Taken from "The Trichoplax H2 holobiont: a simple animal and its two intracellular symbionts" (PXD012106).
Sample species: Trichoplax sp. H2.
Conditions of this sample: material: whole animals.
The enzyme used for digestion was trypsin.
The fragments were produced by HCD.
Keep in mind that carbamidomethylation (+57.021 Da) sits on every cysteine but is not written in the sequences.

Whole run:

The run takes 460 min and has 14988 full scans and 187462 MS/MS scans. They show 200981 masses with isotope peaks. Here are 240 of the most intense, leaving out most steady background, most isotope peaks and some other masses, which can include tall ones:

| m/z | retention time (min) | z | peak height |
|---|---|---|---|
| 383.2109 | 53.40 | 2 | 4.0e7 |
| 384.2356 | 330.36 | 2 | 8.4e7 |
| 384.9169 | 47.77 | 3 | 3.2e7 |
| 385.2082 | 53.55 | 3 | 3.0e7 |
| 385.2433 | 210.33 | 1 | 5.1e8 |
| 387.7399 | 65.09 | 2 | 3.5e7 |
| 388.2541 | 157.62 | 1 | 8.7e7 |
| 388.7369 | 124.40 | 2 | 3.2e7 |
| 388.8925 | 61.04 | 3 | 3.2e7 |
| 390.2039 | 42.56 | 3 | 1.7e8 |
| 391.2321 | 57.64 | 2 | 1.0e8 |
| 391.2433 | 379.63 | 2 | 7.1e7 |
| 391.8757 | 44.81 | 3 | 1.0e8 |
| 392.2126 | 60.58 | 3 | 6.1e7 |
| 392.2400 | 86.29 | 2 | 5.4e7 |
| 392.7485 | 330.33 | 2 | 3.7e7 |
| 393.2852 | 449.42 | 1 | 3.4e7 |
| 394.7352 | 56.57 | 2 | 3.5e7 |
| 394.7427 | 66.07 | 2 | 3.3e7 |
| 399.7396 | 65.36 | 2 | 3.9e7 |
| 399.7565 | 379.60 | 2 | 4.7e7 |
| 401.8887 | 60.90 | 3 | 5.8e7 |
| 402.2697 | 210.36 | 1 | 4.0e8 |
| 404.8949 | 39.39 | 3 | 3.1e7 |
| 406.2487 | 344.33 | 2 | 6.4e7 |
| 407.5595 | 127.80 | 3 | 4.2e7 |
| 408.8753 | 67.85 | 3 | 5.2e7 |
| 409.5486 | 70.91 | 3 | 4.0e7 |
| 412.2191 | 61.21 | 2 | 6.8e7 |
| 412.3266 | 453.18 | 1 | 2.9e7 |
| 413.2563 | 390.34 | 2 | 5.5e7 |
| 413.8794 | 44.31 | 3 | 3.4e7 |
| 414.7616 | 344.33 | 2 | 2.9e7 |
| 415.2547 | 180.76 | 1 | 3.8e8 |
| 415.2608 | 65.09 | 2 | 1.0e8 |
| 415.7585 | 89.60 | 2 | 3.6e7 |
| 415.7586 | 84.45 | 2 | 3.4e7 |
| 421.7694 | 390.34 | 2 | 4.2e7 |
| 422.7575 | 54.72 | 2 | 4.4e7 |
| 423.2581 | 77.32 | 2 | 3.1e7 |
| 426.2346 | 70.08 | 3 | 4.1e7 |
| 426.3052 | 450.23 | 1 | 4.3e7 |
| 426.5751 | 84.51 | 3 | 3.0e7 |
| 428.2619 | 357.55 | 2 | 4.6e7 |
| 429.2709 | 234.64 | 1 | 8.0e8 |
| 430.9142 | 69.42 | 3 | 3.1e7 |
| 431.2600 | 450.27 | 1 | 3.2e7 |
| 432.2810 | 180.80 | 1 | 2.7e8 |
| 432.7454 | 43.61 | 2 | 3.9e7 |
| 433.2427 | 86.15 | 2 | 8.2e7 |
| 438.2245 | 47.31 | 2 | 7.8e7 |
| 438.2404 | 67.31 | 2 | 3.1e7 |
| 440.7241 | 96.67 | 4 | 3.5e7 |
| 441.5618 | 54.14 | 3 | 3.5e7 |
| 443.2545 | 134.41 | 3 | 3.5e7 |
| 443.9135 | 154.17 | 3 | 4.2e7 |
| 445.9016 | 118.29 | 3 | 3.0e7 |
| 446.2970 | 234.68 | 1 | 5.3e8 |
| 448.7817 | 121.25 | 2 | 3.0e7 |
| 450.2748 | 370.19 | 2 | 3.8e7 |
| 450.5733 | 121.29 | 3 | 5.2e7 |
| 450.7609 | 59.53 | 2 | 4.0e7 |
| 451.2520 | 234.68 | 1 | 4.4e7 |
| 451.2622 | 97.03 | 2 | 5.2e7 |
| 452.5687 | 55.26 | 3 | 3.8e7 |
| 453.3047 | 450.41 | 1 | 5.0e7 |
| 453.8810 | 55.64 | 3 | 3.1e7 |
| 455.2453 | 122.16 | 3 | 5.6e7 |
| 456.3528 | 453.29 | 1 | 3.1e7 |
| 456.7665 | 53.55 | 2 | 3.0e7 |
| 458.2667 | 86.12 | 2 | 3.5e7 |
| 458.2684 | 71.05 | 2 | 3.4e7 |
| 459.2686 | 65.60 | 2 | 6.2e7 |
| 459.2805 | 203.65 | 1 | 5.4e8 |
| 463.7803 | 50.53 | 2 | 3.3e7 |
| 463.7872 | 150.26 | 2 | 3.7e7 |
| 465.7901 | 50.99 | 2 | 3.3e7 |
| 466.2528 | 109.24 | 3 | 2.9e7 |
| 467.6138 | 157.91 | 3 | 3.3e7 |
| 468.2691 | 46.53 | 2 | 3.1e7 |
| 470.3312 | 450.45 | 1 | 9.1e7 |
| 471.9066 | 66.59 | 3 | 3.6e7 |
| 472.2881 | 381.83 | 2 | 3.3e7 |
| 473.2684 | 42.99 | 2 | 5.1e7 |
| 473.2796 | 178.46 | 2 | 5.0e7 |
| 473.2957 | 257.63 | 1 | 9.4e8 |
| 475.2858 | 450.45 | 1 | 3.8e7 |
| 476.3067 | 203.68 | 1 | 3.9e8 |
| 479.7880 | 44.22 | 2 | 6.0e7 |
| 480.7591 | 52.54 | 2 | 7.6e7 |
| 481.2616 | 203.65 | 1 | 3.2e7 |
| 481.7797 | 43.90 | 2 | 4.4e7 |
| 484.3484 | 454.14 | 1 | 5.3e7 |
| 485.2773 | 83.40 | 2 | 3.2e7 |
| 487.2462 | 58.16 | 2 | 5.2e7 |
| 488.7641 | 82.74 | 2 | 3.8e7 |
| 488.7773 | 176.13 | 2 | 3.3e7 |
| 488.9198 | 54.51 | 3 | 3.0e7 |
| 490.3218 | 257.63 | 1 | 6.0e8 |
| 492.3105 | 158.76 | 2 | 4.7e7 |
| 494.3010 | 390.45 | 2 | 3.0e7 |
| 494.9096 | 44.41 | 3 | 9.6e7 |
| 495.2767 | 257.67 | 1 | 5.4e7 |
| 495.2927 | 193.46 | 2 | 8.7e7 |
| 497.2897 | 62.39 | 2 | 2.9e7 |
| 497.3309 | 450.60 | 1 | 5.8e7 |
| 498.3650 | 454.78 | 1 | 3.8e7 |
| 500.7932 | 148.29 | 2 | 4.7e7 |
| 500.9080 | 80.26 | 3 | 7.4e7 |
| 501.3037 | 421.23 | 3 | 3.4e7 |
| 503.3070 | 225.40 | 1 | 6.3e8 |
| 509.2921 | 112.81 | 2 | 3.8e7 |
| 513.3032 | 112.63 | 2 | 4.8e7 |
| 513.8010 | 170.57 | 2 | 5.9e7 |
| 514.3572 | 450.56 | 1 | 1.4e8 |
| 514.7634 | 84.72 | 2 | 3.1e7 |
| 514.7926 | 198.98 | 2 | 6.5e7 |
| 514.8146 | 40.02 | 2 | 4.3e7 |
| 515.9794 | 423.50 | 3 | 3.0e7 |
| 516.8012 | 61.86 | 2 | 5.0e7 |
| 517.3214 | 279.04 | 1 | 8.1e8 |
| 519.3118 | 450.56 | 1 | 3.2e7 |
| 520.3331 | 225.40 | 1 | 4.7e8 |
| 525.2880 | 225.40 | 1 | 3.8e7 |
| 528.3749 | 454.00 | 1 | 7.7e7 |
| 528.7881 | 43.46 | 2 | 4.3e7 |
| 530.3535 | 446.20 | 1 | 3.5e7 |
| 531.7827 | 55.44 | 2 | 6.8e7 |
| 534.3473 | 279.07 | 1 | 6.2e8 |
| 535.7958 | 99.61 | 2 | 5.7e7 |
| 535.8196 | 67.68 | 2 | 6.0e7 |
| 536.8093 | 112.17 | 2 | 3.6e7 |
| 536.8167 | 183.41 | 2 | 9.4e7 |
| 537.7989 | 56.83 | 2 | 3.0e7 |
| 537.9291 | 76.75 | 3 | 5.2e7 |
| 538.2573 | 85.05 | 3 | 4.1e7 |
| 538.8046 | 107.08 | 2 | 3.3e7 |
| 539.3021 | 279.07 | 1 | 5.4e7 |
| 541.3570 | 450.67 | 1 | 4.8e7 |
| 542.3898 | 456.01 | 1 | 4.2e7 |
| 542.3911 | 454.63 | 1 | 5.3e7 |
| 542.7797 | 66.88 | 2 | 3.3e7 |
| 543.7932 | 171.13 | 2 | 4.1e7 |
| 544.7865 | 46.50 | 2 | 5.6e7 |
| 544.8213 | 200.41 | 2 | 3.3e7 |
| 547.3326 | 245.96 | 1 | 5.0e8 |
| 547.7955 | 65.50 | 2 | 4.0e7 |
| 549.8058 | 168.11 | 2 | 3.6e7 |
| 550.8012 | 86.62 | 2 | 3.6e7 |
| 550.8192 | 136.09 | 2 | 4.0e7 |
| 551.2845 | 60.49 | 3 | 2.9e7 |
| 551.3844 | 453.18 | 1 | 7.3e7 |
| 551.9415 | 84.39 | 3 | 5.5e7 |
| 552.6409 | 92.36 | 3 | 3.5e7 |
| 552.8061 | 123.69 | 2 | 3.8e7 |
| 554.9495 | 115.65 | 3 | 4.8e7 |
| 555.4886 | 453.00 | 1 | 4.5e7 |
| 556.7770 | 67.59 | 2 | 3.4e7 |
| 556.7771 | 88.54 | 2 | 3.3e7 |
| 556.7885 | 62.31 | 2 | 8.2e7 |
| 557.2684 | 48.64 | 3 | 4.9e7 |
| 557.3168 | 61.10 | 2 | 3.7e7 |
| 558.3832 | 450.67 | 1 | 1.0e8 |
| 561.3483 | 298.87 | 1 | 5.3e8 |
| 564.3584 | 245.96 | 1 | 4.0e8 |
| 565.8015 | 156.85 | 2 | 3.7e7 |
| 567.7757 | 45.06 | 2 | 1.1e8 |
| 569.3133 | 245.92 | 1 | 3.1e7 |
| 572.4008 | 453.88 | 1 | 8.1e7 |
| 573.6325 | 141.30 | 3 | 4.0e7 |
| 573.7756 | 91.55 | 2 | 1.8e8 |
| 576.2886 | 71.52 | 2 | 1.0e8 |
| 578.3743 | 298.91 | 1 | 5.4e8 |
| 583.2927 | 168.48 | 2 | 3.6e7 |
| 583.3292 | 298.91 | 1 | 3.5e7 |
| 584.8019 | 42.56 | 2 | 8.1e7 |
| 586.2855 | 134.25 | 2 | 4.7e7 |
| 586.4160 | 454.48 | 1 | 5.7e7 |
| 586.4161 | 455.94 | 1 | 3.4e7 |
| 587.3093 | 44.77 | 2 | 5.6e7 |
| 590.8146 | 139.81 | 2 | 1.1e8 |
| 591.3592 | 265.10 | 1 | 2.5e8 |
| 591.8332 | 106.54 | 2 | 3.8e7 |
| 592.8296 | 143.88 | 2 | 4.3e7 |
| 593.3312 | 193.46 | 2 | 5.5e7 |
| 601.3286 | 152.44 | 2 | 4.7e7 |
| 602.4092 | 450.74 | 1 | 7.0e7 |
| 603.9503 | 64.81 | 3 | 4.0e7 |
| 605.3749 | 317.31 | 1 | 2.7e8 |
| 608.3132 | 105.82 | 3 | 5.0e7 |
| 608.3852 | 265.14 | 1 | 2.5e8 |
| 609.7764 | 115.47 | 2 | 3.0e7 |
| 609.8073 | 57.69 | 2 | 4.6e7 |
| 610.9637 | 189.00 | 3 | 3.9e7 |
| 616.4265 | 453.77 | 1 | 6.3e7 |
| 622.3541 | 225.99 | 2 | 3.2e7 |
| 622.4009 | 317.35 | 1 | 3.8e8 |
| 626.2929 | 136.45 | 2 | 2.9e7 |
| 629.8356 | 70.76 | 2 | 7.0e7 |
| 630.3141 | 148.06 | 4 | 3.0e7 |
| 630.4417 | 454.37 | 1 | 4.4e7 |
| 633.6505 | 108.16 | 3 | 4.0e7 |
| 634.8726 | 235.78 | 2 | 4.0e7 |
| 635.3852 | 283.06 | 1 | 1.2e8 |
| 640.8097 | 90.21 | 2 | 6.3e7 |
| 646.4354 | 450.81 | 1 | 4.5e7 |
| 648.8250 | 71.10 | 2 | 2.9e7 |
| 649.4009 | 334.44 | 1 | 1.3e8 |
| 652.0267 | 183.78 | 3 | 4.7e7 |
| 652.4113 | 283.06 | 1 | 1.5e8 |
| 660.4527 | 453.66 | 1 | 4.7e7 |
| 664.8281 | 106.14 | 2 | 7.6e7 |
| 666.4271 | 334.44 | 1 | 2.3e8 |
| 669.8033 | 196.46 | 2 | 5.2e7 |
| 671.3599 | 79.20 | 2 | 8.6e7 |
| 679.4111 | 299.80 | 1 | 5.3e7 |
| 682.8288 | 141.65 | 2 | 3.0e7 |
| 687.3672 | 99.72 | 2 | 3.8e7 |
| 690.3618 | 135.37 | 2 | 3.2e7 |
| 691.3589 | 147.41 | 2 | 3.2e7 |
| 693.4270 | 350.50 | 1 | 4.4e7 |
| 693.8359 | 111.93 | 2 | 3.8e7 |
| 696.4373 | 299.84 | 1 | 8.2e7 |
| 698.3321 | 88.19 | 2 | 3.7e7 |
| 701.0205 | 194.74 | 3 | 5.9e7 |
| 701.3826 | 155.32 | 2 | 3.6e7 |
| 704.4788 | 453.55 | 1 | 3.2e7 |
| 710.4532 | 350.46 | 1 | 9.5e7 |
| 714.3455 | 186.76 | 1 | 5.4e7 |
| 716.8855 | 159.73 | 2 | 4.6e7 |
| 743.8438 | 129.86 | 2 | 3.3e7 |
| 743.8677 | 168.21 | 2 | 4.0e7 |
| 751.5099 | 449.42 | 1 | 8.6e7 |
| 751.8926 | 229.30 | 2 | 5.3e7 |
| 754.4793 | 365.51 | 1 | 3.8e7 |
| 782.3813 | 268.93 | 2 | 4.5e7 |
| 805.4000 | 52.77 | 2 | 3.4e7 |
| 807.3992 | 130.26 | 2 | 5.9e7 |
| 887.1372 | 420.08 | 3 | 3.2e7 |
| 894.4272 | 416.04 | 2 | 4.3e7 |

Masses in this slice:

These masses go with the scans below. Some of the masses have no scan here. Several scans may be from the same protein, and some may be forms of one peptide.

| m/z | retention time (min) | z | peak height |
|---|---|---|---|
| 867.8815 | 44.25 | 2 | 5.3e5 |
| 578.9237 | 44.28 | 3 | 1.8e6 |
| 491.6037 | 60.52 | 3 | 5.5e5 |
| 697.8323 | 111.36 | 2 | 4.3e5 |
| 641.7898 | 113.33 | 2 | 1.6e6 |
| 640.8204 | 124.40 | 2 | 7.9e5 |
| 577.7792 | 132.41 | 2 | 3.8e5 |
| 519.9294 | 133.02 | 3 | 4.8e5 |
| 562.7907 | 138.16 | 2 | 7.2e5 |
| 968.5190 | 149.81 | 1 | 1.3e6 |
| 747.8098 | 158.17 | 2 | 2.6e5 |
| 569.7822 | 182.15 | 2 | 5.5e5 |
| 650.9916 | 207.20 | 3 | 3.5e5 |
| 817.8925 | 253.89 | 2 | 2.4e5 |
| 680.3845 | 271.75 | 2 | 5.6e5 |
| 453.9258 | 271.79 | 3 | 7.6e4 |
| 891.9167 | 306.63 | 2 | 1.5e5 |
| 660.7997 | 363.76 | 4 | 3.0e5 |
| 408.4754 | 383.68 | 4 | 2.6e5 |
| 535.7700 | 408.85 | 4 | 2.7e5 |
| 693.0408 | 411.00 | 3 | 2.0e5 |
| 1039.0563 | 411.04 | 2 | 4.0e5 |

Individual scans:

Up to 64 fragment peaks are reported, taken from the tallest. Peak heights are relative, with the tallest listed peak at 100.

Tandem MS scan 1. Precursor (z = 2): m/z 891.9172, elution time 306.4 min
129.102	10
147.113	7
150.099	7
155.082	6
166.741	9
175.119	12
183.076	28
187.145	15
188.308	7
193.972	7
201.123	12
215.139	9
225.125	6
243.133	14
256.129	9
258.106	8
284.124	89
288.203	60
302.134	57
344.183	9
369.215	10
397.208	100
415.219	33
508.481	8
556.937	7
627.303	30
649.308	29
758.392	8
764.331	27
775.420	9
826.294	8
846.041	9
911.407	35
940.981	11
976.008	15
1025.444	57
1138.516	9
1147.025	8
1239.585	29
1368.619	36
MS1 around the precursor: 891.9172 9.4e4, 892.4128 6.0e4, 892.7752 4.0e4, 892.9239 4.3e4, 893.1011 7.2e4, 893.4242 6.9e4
Rank 1: [Acetyl]-SATLETLNFDNSCLR (0.99)
Source protein: Selenoprotein O (TRIADDRAFT_21587, B3RPL3, Trichoplax adhaerens)
Identified fragments:
m/z 175.119: y1
m/z 183.076: b2-H2O
m/z 187.145: internal TL-CO
m/z 215.139: internal TL
m/z 225.125: internal LE-H2O
m/z 243.133: internal LE
m/z 284.124: b3-H2O
m/z 288.203: y2
m/z 302.134: b3
m/z 344.183: internal TLE
m/z 397.208: b4-H2O
m/z 415.219: b4
m/z 627.303: b6-H2O
m/z 649.308: y5
m/z 758.392: b7
m/z 764.331: y6
m/z 911.407: y7
m/z 1025.444: y8
m/z 1239.585: y10
m/z 1368.619: y11

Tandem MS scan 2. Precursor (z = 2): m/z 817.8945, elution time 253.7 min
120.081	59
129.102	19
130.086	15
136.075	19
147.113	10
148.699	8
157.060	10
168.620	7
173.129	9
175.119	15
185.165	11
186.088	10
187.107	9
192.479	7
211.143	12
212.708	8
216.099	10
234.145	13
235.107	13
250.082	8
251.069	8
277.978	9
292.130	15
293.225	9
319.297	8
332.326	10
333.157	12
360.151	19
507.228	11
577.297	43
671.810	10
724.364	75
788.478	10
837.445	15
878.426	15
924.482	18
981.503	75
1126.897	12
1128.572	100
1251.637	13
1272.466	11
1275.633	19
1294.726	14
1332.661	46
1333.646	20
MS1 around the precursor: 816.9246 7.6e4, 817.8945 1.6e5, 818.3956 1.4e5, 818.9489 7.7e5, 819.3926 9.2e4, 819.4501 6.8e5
Rank 1: SSQGFFGSIFGGGATSK (0.99)
Source protein: Alpha-soluble NSF attachment protein (TRIADDRAFT_32131, B3SAL0, Trichoplax adhaerens)
Identified fragments:
m/z 120.081: imm. F
m/z 129.102: y1-H2O
m/z 130.086: y1-NH3
m/z 147.113: y1
m/z 157.060: b2-H2O
m/z 186.088: internal QG
m/z 216.099: internal SQ
m/z 234.145: y2
m/z 292.130: internal FGS
m/z 333.157: internal QGF
m/z 360.151: b4
m/z 507.228: b5
m/z 577.297: y7
m/z 724.364: y8
m/z 837.445: y9
m/z 924.482: y10
m/z 981.503: y11
m/z 1128.572: y12
m/z 1275.633: y13
m/z 1332.661: y14

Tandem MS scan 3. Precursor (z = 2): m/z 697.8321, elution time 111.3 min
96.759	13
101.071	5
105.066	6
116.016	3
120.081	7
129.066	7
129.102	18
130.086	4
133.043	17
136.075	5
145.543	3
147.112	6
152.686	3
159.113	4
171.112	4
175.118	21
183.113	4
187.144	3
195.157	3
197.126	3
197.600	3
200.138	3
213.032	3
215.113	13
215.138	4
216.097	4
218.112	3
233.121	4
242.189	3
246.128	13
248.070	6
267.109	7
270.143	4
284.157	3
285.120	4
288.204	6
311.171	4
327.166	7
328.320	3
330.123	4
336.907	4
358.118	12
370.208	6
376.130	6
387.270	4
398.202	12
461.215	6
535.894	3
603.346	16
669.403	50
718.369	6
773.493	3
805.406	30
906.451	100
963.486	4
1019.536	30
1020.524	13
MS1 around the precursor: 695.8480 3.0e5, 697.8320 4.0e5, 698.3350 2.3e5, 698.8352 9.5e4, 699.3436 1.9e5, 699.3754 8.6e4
Rank 1: AGSCITSDSEVLR (0.99)
Source protein: Selenoprotein O (TRIADDRAFT_21587, B3RPL3, Trichoplax adhaerens)
Identified fragments:
m/z 101.071: a2
m/z 129.066: b2
m/z 133.043: imm. C(cam)
m/z 175.118: y1
m/z 187.144: internal IT-CO
m/z 197.126: internal IT-H2O
m/z 215.138: internal IT
m/z 216.097: b3
m/z 248.070: internal SC
m/z 288.204: y2
m/z 358.118: b4-H2O
m/z 376.130: b4
m/z 387.270: y3
m/z 603.346: y5
m/z 718.369: y6
m/z 805.406: y7
m/z 906.451: y8
m/z 1019.536: y9

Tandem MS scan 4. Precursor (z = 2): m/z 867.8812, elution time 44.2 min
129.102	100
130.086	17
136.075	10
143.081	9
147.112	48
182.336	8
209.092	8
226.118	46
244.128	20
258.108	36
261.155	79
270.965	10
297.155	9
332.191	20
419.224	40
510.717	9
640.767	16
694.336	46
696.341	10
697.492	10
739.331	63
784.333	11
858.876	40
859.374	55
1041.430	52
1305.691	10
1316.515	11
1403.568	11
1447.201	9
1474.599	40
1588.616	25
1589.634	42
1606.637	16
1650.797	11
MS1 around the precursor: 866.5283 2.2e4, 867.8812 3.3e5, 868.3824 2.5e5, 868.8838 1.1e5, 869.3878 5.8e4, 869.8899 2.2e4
Rank 1: AADYYRGEDSTSSANK (0.90)
Source protein: Alpha-soluble NSF attachment protein (TRIADDRAFT_32131, B3SAL0, Trichoplax adhaerens)
Identified fragments:
m/z 129.102: y1-H2O
m/z 130.086: y1-NH3
m/z 136.075: imm. Y
m/z 143.081: b2
m/z 147.112: y1
m/z 244.128: y2-NH3
m/z 258.108: b3
m/z 261.155: y2
m/z 332.191: y3
m/z 419.224: y4
m/z 694.336: y7
m/z 739.331: y13²⁺
m/z 858.876: prec-H2O²⁺
m/z 859.374: prec-NH3²⁺
m/z 1041.430: b9
m/z 1403.568: b13
m/z 1474.599: b14

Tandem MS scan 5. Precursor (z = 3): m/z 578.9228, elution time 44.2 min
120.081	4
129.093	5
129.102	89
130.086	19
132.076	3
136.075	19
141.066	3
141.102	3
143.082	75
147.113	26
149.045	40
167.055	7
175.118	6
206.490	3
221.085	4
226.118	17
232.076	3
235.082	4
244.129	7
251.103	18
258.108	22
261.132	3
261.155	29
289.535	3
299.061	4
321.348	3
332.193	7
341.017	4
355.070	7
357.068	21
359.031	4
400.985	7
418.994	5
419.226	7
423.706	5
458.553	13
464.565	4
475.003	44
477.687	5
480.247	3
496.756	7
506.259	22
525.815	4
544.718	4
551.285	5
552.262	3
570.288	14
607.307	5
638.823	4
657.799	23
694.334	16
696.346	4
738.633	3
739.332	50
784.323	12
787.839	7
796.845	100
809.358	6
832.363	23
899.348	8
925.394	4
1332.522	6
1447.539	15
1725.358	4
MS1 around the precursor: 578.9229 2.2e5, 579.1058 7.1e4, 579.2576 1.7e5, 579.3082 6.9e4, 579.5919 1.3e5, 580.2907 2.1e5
The same neutral mass as scan 4, in a different charge state and at about the same time. The peaks in common include scan 4's b2, b3, y1, y2, y3, y4, y7 and y13²⁺.
Rank 1: AADYYRGEDSTSSANK (0.99)
Source protein: Alpha-soluble NSF attachment protein (TRIADDRAFT_32131, B3SAL0, Trichoplax adhaerens)
Identified fragments:
m/z 129.102: y1-H2O
m/z 130.086: y1-NH3
m/z 136.075: imm. Y
m/z 143.082: b2
m/z 147.113: y1
m/z 244.129: y2-NH3
m/z 258.108: b3
m/z 261.155: y2
m/z 332.193: y3
m/z 419.226: y4
m/z 506.259: y5
m/z 607.307: y6
m/z 657.799: y12²⁺
m/z 694.334: y7
m/z 739.332: y13²⁺
m/z 787.839: y14-H2O²⁺
m/z 796.845: y14²⁺
m/z 809.358: y8
m/z 832.363: y15²⁺

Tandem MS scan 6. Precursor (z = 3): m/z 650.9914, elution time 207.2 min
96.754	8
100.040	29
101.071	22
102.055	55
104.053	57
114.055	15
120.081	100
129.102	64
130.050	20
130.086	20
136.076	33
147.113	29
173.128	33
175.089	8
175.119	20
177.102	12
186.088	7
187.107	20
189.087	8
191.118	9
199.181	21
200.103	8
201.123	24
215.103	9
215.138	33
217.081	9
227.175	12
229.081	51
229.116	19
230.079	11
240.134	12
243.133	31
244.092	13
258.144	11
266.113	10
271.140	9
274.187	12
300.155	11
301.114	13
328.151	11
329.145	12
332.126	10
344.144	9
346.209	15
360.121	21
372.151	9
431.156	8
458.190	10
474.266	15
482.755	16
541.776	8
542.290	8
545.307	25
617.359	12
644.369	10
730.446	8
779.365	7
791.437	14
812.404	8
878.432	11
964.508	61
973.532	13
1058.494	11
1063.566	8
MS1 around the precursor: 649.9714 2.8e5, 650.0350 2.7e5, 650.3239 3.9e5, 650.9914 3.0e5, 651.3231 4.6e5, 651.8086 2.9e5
Rank 1: [Acetyl]-ADVNEQKGFEFVAQAQK (0.99)
Source protein: Alpha-soluble NSF attachment protein (TRIADDRAFT_32131, B3SAL0, Trichoplax adhaerens)
Identified fragments:
m/z 101.071: imm. Q
m/z 102.055: imm. E
m/z 114.055: b1
m/z 120.081: imm. F
m/z 129.102: y1-H2O
m/z 130.086: y1-NH3
m/z 147.113: y1
m/z 229.081: b2
m/z 258.144: y2-NH3
m/z 271.140: internal AQA
m/z 300.155: a3
m/z 328.151: b3
m/z 329.145: internal DVN
m/z 346.209: y3
m/z 372.151: internal NEQ
m/z 458.190: internal DVNE
m/z 474.266: y4
m/z 545.307: y5
m/z 644.369: y6
m/z 791.437: y7
m/z 812.404: y14²⁺

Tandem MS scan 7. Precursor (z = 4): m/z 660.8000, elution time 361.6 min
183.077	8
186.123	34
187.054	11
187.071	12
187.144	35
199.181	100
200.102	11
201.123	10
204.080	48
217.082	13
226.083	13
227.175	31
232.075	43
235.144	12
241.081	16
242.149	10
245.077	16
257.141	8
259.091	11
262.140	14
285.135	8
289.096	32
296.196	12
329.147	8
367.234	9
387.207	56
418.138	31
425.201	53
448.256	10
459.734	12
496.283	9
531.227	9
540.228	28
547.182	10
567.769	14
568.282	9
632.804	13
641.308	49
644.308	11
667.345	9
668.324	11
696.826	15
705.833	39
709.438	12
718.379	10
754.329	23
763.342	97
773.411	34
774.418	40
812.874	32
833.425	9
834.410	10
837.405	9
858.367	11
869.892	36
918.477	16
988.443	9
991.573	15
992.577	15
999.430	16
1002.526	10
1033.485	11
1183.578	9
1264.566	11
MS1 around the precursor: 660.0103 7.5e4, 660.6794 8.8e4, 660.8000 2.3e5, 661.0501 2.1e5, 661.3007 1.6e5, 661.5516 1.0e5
Rank 1: LICAGEEENVDEFTDHIKDYDK (0.99)
Source protein: Alpha-soluble NSF attachment protein (TRIADDRAFT_32131, B3SAL0, Trichoplax adhaerens)
Identified fragments:
m/z 187.071: internal GE
m/z 199.181: a2
m/z 204.080: internal CA-CO
m/z 217.082: internal TD
m/z 227.175: b2
m/z 232.075: internal CA
m/z 241.081: internal EE-H2O
m/z 245.077: internal DE
m/z 259.091: internal EE
m/z 262.140: y2
m/z 289.096: internal CAG
m/z 329.147: internal NVD
m/z 387.207: b3
m/z 418.138: internal CAGE
m/z 425.201: y3
m/z 459.734: y7²⁺
m/z 540.228: y4
m/z 567.769: y9²⁺
m/z 632.804: y10-NH3²⁺
m/z 641.308: y10²⁺
m/z 644.308: b6
m/z 668.324: y5
m/z 696.826: y11-H2O²⁺
m/z 705.833: y11²⁺
m/z 754.329: y12-H2O²⁺
m/z 763.342: y12²⁺
m/z 812.874: y13²⁺
m/z 869.892: y14²⁺
m/z 918.477: y7
m/z 1033.485: y8
m/z 1264.566: y10-NH3

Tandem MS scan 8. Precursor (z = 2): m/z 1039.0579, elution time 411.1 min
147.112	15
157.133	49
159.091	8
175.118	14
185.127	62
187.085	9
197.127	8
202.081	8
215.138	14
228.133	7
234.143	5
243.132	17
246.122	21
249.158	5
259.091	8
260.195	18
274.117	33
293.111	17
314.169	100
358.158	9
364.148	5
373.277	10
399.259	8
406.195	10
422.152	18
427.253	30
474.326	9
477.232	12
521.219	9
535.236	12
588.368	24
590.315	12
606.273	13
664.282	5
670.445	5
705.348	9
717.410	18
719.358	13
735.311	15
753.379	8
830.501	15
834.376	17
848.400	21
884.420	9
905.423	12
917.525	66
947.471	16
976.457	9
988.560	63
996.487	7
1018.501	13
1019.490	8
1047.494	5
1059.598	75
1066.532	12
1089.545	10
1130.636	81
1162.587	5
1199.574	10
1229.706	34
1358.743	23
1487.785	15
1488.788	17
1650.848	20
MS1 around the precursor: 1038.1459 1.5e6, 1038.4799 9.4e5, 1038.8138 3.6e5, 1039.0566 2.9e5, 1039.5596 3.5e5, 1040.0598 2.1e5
Rank 1: AIEIYEEVAAASLENTLLK (0.99)
Source protein: Alpha-soluble NSF attachment protein (TRIADDRAFT_32131, B3SAL0, Trichoplax adhaerens)
Identified fragments:
m/z 147.112: y1
m/z 157.133: a2
m/z 185.127: b2
m/z 197.127: internal TL-H2O
m/z 215.138: internal TL
m/z 243.132: internal IE
m/z 259.091: internal EE
m/z 260.195: y2
m/z 293.111: internal YE
m/z 314.169: b3
m/z 358.158: internal EEV
m/z 373.277: y3
m/z 399.259: a4
m/z 406.195: internal EIY
m/z 422.152: internal YEE
m/z 427.253: b4
m/z 474.326: y4
m/z 521.219: internal YEEV
m/z 535.236: internal EIYE
m/z 588.368: y5
m/z 590.315: b5
m/z 717.410: y6
m/z 719.358: b6
m/z 830.501: y7
m/z 848.400: b7
m/z 917.525: y8
m/z 947.471: b8
m/z 988.560: y9
m/z 1018.501: b9
m/z 1059.598: y10
m/z 1089.545: b10
m/z 1130.636: y11
m/z 1229.706: y12
m/z 1358.743: y13
m/z 1487.785: y14
m/z 1488.788: y14 13C
m/z 1650.848: y15

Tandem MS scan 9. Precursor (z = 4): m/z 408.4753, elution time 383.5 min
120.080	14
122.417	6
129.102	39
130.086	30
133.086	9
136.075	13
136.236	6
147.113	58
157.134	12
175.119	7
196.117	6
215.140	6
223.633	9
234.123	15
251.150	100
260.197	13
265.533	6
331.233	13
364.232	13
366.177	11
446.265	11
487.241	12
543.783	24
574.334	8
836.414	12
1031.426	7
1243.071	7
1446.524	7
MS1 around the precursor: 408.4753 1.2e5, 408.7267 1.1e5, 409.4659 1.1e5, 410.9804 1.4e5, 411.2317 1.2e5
Rank 1: LHIEVEHLDVDAIK (0.99)
Source protein: Selenoprotein O (TRIADDRAFT_21587, B3RPL3, Trichoplax adhaerens)
Identified fragments:
m/z 129.102: y1-H2O
m/z 130.086: y1-NH3
m/z 147.113: y1
m/z 223.633: y4²⁺
m/z 251.150: b2
m/z 260.197: y2
m/z 331.233: y3
m/z 364.232: b3
m/z 366.177: internal VEH
m/z 446.265: y4
m/z 543.783: b9²⁺
m/z 574.334: b5-H2O

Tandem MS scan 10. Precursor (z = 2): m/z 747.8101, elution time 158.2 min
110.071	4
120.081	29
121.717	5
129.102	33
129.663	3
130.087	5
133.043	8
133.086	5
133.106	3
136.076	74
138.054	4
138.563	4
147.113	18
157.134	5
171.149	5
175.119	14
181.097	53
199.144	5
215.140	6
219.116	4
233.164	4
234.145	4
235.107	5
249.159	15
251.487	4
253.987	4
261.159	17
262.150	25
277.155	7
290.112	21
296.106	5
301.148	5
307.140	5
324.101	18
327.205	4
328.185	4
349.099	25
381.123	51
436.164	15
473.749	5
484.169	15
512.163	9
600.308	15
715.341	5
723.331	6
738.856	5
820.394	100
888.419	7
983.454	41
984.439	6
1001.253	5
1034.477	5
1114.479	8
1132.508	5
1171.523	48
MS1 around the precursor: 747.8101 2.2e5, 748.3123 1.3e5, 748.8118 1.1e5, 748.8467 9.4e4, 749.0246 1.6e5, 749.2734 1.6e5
Rank 1: YCGMYPAFQDSR (0.99)
Source protein: Alpha-soluble NSF attachment protein (TRIADDRAFT_32131, B3SAL0, Trichoplax adhaerens)
Identified fragments:
m/z 120.081: imm. F
m/z 133.043: imm. C(cam)
m/z 136.076: imm. Y
m/z 175.119: y1
m/z 262.150: y2
m/z 296.106: a2
m/z 324.101: b2
m/z 349.099: internal CGM
m/z 381.123: b3
m/z 484.169: a4
m/z 512.163: b4
m/z 820.394: y7
m/z 983.454: y8
m/z 1171.523: y10

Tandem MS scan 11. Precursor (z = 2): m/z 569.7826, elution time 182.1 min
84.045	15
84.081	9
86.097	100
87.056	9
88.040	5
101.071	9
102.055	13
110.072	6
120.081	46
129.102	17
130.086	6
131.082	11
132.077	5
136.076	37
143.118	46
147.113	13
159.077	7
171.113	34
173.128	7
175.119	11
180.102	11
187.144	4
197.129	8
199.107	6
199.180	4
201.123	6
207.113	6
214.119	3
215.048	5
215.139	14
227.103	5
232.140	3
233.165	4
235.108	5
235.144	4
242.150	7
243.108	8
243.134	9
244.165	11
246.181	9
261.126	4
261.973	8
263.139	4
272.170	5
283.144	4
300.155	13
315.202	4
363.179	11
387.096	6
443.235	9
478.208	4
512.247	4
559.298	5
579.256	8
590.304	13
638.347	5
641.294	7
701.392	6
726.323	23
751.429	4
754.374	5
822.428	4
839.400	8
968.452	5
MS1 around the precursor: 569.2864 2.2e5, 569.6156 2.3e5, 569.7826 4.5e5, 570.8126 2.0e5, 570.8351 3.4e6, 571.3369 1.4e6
Rank 1: AVEIFTDMGR (0.99)
Source protein: Alpha-soluble NSF attachment protein (TRIADDRAFT_32131, B3SAL0, Trichoplax adhaerens)
Identified fragments:
m/z 84.045: imm. E-H2O
m/z 86.097: imm. L/I
m/z 88.040: imm. D
m/z 102.055: imm. E
m/z 120.081: imm. F
m/z 143.118: a2
m/z 171.113: b2
m/z 175.119: y1
m/z 215.139: internal EI-CO
m/z 232.140: y2
m/z 243.134: internal EI
m/z 300.155: b3
m/z 363.179: y3
m/z 478.208: y4
m/z 579.256: y5
m/z 726.323: y6
m/z 839.400: y7
m/z 968.452: y8

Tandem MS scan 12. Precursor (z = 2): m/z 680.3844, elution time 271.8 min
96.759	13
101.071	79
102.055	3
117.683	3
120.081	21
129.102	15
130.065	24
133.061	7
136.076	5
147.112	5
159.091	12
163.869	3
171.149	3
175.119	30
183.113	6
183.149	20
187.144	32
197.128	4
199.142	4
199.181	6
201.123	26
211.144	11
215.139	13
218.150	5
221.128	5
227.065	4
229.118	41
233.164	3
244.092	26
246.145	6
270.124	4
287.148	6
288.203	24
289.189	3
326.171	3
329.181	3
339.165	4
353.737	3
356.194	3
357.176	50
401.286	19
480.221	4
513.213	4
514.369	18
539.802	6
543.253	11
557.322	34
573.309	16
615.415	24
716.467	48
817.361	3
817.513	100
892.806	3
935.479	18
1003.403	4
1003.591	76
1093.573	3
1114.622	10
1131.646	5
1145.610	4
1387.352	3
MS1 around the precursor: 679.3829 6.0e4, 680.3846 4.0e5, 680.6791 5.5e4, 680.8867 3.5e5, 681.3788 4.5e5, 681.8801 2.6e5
Rank 1: LDQWTTTLLLR (0.99)
Source protein: Alpha-soluble NSF attachment protein (TRIADDRAFT_32131, B3SAL0, Trichoplax adhaerens)
Identified fragments:
m/z 101.071: imm. Q
m/z 159.091: imm. W
m/z 175.119: y1
m/z 187.144: internal TL-CO
m/z 197.128: internal TL-H2O
m/z 201.123: a2
m/z 215.139: internal TL
m/z 229.118: b2
m/z 244.092: internal DQ
m/z 288.203: y2
m/z 329.181: a3
m/z 339.165: b3-H2O
m/z 357.176: b3
m/z 401.286: y3
m/z 514.369: y4
m/z 543.253: b4
m/z 557.322: y9-H2O²⁺
m/z 615.415: y5
m/z 716.467: y6
m/z 817.513: y7
m/z 1003.591: y8
m/z 1114.622: y9-NH3
m/z 1131.646: y9

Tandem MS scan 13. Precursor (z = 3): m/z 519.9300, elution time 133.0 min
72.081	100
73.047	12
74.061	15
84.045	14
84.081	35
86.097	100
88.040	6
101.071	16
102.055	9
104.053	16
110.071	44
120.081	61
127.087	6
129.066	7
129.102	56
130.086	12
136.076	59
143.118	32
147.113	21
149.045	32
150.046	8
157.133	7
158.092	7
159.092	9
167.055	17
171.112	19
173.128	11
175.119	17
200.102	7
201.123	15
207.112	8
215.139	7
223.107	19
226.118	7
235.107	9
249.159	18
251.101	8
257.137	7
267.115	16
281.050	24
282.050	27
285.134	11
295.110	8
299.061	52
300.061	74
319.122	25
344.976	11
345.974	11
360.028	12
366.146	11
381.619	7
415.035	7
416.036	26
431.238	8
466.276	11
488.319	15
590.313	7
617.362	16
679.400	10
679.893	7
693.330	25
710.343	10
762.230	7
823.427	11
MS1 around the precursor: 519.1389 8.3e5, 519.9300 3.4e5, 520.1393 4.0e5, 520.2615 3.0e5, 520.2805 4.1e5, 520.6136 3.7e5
Rank 1: VAMYAAQLEDYRK (0.90)
Source protein: Alpha-soluble NSF attachment protein (TRIADDRAFT_32131, B3SAL0, Trichoplax adhaerens)
Identified fragments:
m/z 72.081: imm. V
m/z 74.061: y1²⁺
m/z 84.045: imm. E-H2O
m/z 84.081: imm. K-NH3
m/z 86.097: imm. L/I
m/z 88.040: imm. D
m/z 101.071: imm. Q
m/z 102.055: imm. E
m/z 104.053: imm. M
m/z 129.102: y1-H2O
m/z 130.086: y1-NH3
m/z 136.076: imm. Y
m/z 143.118: a2
m/z 147.113: y1
m/z 171.112: b2
m/z 366.146: internal AMY
m/z 466.276: y3
m/z 710.343: y5
m/z 823.427: y6

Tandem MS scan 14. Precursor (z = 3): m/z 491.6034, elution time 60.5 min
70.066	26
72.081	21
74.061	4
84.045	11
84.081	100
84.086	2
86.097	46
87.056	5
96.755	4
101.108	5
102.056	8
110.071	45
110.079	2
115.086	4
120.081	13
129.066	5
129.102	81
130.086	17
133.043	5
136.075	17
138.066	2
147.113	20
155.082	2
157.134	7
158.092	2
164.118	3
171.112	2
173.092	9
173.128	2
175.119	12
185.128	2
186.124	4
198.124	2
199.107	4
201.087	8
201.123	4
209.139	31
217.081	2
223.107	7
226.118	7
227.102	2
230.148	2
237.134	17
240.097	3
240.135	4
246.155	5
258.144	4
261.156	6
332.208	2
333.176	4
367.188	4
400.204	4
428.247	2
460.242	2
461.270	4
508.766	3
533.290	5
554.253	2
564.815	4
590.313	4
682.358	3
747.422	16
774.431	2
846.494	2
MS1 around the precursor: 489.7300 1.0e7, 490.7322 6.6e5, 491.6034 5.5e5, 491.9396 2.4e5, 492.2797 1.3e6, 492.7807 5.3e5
Rank 1: KSEPEKAIESLNK (0.99)
Source protein: Alpha-soluble NSF attachment protein (TRIADDRAFT_32131, B3SAL0, Trichoplax adhaerens)
Identified fragments:
m/z 70.066: imm. P
m/z 74.061: y1²⁺
m/z 84.045: imm. E-H2O
m/z 84.081: imm. K-NH3
m/z 86.097: imm. L/I
m/z 87.056: imm. N
m/z 101.108: a1
m/z 102.056: imm. E
m/z 129.102: y1-H2O
m/z 130.086: y1-NH3
m/z 147.113: y1
m/z 173.092: b3²⁺
m/z 198.124: b2-H2O
m/z 199.107: b2-NH3
m/z 261.156: y2
m/z 461.270: y4
m/z 564.815: y10²⁺
m/z 590.313: y5
m/z 774.431: y7
Probably co-isolated: HVLTSLGEK (2+), giving b2 237.134, y3 333.176, y5 533.290, y7 747.422, y8 846.494

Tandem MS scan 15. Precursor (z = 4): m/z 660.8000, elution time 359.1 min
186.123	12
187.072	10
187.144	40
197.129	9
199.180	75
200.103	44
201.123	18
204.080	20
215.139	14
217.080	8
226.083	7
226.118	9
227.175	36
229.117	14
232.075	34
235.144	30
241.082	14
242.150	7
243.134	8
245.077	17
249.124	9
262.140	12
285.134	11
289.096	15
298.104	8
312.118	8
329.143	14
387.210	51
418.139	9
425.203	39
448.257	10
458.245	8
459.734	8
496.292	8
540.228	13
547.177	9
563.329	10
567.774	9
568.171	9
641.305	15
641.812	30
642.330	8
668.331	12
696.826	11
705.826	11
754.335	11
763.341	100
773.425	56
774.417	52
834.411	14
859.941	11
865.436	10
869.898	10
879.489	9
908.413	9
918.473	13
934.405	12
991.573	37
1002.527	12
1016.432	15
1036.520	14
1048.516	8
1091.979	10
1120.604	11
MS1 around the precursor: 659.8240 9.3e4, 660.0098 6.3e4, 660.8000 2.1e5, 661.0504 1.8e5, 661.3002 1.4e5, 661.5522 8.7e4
The same precursor as scan 7, but 3 min earlier. Shared peaks include that scan's y5, y7, y7²⁺, y9²⁺, y10²⁺, y11²⁺, y12²⁺ and y14²⁺.
Rank 1: LICAGEEENVDEFTDHIKDYDK (0.99)
Source protein: Alpha-soluble NSF attachment protein (TRIADDRAFT_32131, B3SAL0, Trichoplax adhaerens)
Identified fragments:
m/z 199.180: a2
m/z 227.175: b2
m/z 262.140: y2
m/z 289.096: internal CAG
m/z 329.143: internal NVD
m/z 387.210: b3
m/z 418.139: internal CAGE
m/z 425.203: y3
m/z 458.245: b4
m/z 459.734: y7²⁺
m/z 540.228: y4
m/z 567.774: y9²⁺
m/z 641.305: y10²⁺
m/z 668.331: y5
m/z 696.826: y11-H2O²⁺
m/z 705.826: y11²⁺
m/z 754.335: y12-H2O²⁺
m/z 763.341: y12²⁺
m/z 869.898: y14²⁺
m/z 918.473: y7
m/z 934.405: y15²⁺
m/z 1016.432: b9
m/z 1091.979: y18²⁺

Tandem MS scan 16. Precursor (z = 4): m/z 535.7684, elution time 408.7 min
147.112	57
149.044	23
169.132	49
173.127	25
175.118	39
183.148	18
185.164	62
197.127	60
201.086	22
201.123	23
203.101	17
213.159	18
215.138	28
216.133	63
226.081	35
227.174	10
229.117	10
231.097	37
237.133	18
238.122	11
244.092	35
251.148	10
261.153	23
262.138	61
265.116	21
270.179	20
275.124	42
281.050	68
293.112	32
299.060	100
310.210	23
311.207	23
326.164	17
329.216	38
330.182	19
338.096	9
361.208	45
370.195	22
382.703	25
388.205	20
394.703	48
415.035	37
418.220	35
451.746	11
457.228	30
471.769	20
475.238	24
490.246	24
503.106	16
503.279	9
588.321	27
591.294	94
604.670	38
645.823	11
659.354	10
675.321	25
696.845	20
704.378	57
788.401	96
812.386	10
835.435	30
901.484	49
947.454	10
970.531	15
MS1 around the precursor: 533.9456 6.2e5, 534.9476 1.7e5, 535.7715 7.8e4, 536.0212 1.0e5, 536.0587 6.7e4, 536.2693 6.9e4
Rank 1: HHISIAEIYENELTEVDK (0.99)
Source protein: Alpha-soluble NSF attachment protein (TRIADDRAFT_32131, B3SAL0, Trichoplax adhaerens)
Identified fragments:
m/z 147.112: y1
m/z 229.117: b4-H2O²⁺
m/z 238.122: b4²⁺
m/z 262.138: y2
m/z 275.124: b2
m/z 330.182: b6²⁺
m/z 361.208: y3
m/z 370.195: b3-H2O
m/z 388.205: b3
m/z 394.703: b7²⁺
m/z 457.228: b4-H2O
m/z 475.238: b4
m/z 490.246: y4
m/z 588.321: b5
m/z 591.294: y5
m/z 659.354: b6
m/z 704.378: y6
m/z 788.401: b7
m/z 901.484: b8
m/z 947.454: y8

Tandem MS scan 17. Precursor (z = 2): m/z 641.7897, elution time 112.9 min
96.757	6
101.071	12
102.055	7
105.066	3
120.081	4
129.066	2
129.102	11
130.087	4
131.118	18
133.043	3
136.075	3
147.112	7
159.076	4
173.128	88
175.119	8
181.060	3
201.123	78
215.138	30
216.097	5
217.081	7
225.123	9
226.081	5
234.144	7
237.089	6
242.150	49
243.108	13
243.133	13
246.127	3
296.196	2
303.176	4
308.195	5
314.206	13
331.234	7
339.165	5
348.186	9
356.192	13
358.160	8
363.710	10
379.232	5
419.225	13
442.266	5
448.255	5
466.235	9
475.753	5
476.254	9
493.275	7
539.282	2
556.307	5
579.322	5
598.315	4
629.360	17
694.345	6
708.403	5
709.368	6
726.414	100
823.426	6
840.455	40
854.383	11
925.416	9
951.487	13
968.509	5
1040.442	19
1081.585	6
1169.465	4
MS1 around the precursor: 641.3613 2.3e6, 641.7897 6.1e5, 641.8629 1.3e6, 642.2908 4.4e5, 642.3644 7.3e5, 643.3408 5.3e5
Rank 1: LEDACDLYQR (0.99)
Source protein: Alpha-soluble NSF attachment protein (TRIADDRAFT_32131, B3SAL0, Trichoplax adhaerens)
Identified fragments:
m/z 101.071: imm. Q
m/z 102.055: imm. E
m/z 133.043: imm. C(cam)
m/z 136.075: imm. Y
m/z 175.119: y1
m/z 215.138: a2
m/z 225.123: b2-H2O
m/z 243.133: b2
m/z 303.176: y2
m/z 339.165: y5-NH3²⁺
m/z 358.160: b3
m/z 466.235: y3
m/z 579.322: y4
m/z 694.345: y5
m/z 854.383: y6
m/z 925.416: y7
m/z 1040.442: y8
Probably co-isolated: TVLQNPPLANSK (2+), giving y1 147.112, b2 201.123, y2 234.144, b3 314.206, y3 348.186, y4 419.225, b4 442.266, b5 556.307, y6 629.360, y7 726.414, y8 840.455, y9 968.509

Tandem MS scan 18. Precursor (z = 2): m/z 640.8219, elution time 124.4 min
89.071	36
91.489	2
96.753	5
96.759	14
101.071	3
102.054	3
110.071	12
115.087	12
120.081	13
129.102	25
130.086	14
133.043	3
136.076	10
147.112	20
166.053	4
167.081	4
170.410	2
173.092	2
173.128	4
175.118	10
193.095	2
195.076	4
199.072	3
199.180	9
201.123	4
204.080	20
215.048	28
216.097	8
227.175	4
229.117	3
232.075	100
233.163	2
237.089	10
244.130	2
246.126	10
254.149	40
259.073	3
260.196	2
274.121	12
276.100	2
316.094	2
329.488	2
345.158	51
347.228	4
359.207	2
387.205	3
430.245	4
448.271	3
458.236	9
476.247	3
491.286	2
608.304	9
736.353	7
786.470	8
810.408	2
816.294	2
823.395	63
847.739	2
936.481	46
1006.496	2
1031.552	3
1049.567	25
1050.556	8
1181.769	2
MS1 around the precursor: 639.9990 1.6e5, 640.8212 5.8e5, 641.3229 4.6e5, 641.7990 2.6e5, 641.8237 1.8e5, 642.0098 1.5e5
Rank 1: ACLLSQCTSLK (0.99)
Source protein: Selenoprotein O (TRIADDRAFT_21587, B3RPL3, Trichoplax adhaerens)
Identified fragments:
m/z 101.071: imm. Q
m/z 129.102: y1-H2O
m/z 130.086: y1-NH3
m/z 133.043: imm. C(cam)
m/z 147.112: y1
m/z 173.128: internal LS-CO
m/z 199.180: internal LL-CO
m/z 201.123: internal LS
m/z 204.080: a2
m/z 216.097: internal SQ
m/z 227.175: internal LL
m/z 232.075: b2
m/z 246.126: internal CL-CO
m/z 260.196: y2
m/z 274.121: internal CL
m/z 345.158: b3
m/z 347.228: y3
m/z 387.205: internal CLL
m/z 448.271: y4
m/z 608.304: y5
m/z 823.395: y7
m/z 936.481: y8
m/z 1031.552: y9-H2O
m/z 1049.567: y9

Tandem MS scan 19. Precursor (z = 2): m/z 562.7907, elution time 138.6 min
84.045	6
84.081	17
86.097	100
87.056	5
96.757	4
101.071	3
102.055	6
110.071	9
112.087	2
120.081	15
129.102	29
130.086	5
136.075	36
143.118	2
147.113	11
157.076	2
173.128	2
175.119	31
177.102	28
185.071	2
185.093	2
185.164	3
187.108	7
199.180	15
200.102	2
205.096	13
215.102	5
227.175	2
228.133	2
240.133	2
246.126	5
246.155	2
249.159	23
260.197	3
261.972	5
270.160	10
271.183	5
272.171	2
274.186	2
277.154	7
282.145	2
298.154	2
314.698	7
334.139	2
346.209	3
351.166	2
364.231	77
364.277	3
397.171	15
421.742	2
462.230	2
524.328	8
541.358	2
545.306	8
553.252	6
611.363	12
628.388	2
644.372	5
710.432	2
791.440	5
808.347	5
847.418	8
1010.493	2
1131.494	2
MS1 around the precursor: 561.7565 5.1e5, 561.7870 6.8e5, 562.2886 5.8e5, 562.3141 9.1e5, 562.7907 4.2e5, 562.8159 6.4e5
Compared with scan 6, this peptide measures about 826.39 Da lighter. Shared peaks include scan 6's y1, y3, y5, y6 and y7.
Rank 1: GFEFVAQAQK (0.99)
Source protein: Alpha-soluble NSF attachment protein (TRIADDRAFT_32131, B3SAL0, Trichoplax adhaerens)
Identified fragments:
m/z 84.045: imm. E-H2O
m/z 84.081: imm. K-NH3
m/z 101.071: imm. Q
m/z 102.055: imm. E
m/z 120.081: imm. F
m/z 129.102: y1-H2O
m/z 130.086: y1-NH3
m/z 147.113: y1
m/z 177.102: a2
m/z 205.096: b2
m/z 334.139: b3
m/z 346.209: y3
m/z 545.306: y5
m/z 644.372: y6
m/z 791.440: y7

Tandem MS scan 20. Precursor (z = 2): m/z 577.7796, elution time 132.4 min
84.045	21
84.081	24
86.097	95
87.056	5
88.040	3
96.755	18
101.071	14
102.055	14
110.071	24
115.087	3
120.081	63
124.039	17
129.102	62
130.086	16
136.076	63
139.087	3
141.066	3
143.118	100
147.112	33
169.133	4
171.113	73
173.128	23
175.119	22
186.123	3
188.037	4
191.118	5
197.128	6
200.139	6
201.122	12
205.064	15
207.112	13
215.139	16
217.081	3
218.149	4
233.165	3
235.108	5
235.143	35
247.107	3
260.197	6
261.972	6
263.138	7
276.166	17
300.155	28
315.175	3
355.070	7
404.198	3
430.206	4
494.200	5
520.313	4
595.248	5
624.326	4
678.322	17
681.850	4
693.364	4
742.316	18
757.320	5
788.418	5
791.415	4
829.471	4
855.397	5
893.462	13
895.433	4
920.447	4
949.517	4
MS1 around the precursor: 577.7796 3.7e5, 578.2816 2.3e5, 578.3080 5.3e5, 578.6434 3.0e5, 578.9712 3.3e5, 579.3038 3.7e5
Against scan 11, this peptide measures about 15.99 Da heavier. Recurring here: scan 11's b2, b3 and y1. Shifted by that mass: that scan's y4 to 494.200, y5 to 595.248, y6 to 742.316, y7 to 855.397.
Rank 1: AVEIFTDM[Oxidation]GR (0.99)
Source protein: Alpha-soluble NSF attachment protein (TRIADDRAFT_32131, B3SAL0, Trichoplax adhaerens)
Identified fragments:
m/z 84.045: imm. E-H2O
m/z 86.097: imm. L/I
m/z 88.040: imm. D
m/z 102.055: imm. E
m/z 120.081: imm. F
m/z 143.118: a2
m/z 171.113: b2
m/z 175.119: y1
m/z 205.064: internal M[Oxidation]G
m/z 217.081: internal TD
m/z 300.155: b3
m/z 315.175: y3-CH4SO
m/z 430.206: y4-CH4SO
m/z 494.200: y4
m/z 595.248: y5
m/z 678.322: y6-CH4SO
m/z 742.316: y6
m/z 855.397: y7
m/z 920.447: y8-CH4SO

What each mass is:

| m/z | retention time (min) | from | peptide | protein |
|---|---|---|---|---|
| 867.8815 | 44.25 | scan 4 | AADYYRGEDSTSSANK | Alpha-soluble NSF attachment protein (B3SAL0) |
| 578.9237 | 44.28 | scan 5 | AADYYRGEDSTSSANK | Alpha-soluble NSF attachment protein (B3SAL0) |
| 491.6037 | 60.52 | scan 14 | KSEPEKAIESLNK | Alpha-soluble NSF attachment protein (B3SAL0) |
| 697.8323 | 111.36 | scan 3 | AGSCITSDSEVLR | Selenoprotein O (B3RPL3) |
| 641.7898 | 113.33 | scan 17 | LEDACDLYQR | Alpha-soluble NSF attachment protein (B3SAL0) |
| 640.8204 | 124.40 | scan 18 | ACLLSQCTSLK | Selenoprotein O (B3RPL3) |
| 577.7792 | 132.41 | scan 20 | AVEIFTDM[Oxidation]GR | Alpha-soluble NSF attachment protein (B3SAL0) |
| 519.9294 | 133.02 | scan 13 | VAMYAAQLEDYRK | Alpha-soluble NSF attachment protein (B3SAL0) |
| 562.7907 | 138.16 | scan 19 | GFEFVAQAQK | Alpha-soluble NSF attachment protein (B3SAL0) |
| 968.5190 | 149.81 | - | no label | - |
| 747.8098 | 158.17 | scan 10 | YCGMYPAFQDSR | Alpha-soluble NSF attachment protein (B3SAL0) |
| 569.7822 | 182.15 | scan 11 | AVEIFTDMGR | Alpha-soluble NSF attachment protein (B3SAL0) |
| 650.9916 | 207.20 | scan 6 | [Acetyl]-ADVNEQKGFEFVAQAQK | Alpha-soluble NSF attachment protein (B3SAL0) |
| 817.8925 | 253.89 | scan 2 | SSQGFFGSIFGGGATSK | Alpha-soluble NSF attachment protein (B3SAL0) |
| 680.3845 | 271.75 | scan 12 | LDQWTTTLLLR | Alpha-soluble NSF attachment protein (B3SAL0) |
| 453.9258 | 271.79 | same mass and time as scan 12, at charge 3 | LDQWTTTLLLR | Alpha-soluble NSF attachment protein (B3SAL0) |
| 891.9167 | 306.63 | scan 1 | [Acetyl]-SATLETLNFDNSCLR | Selenoprotein O (B3RPL3) |
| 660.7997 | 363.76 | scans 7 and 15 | LICAGEEENVDEFTDHIKDYDK | Alpha-soluble NSF attachment protein (B3SAL0) |
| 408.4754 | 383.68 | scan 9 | LHIEVEHLDVDAIK | Selenoprotein O (B3RPL3) |
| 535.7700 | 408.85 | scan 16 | HHISIAEIYENELTEVDK | Alpha-soluble NSF attachment protein (B3SAL0) |
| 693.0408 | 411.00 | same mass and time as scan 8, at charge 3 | AIEIYEEVAAASLENTLLK | Alpha-soluble NSF attachment protein (B3SAL0) |
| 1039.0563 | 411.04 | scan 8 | AIEIYEEVAAASLENTLLK | Alpha-soluble NSF attachment protein (B3SAL0) |

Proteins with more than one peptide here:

- Scans 1, 3, 9 and 18: 4 peptides of Selenoprotein O (TRIADDRAFT_21587, B3RPL3, Trichoplax adhaerens). These scans cover residues 2-16, 168-180, 434-444 and 523-536 of its 626 residues.
- Scans 2, 4, 5, 6, 7, 8, 10, 11, 12, 13, 14, 15, 16, 17, 19 and 20: 13 peptides of Alpha-soluble NSF attachment protein (TRIADDRAFT_32131, B3SAL0, Trichoplax adhaerens). These scans cover residues 2-18, 22-48, 95-117, 124-141, 149-164, 169-200, 229-240, 248-269 and 273-283 of its 295 residues.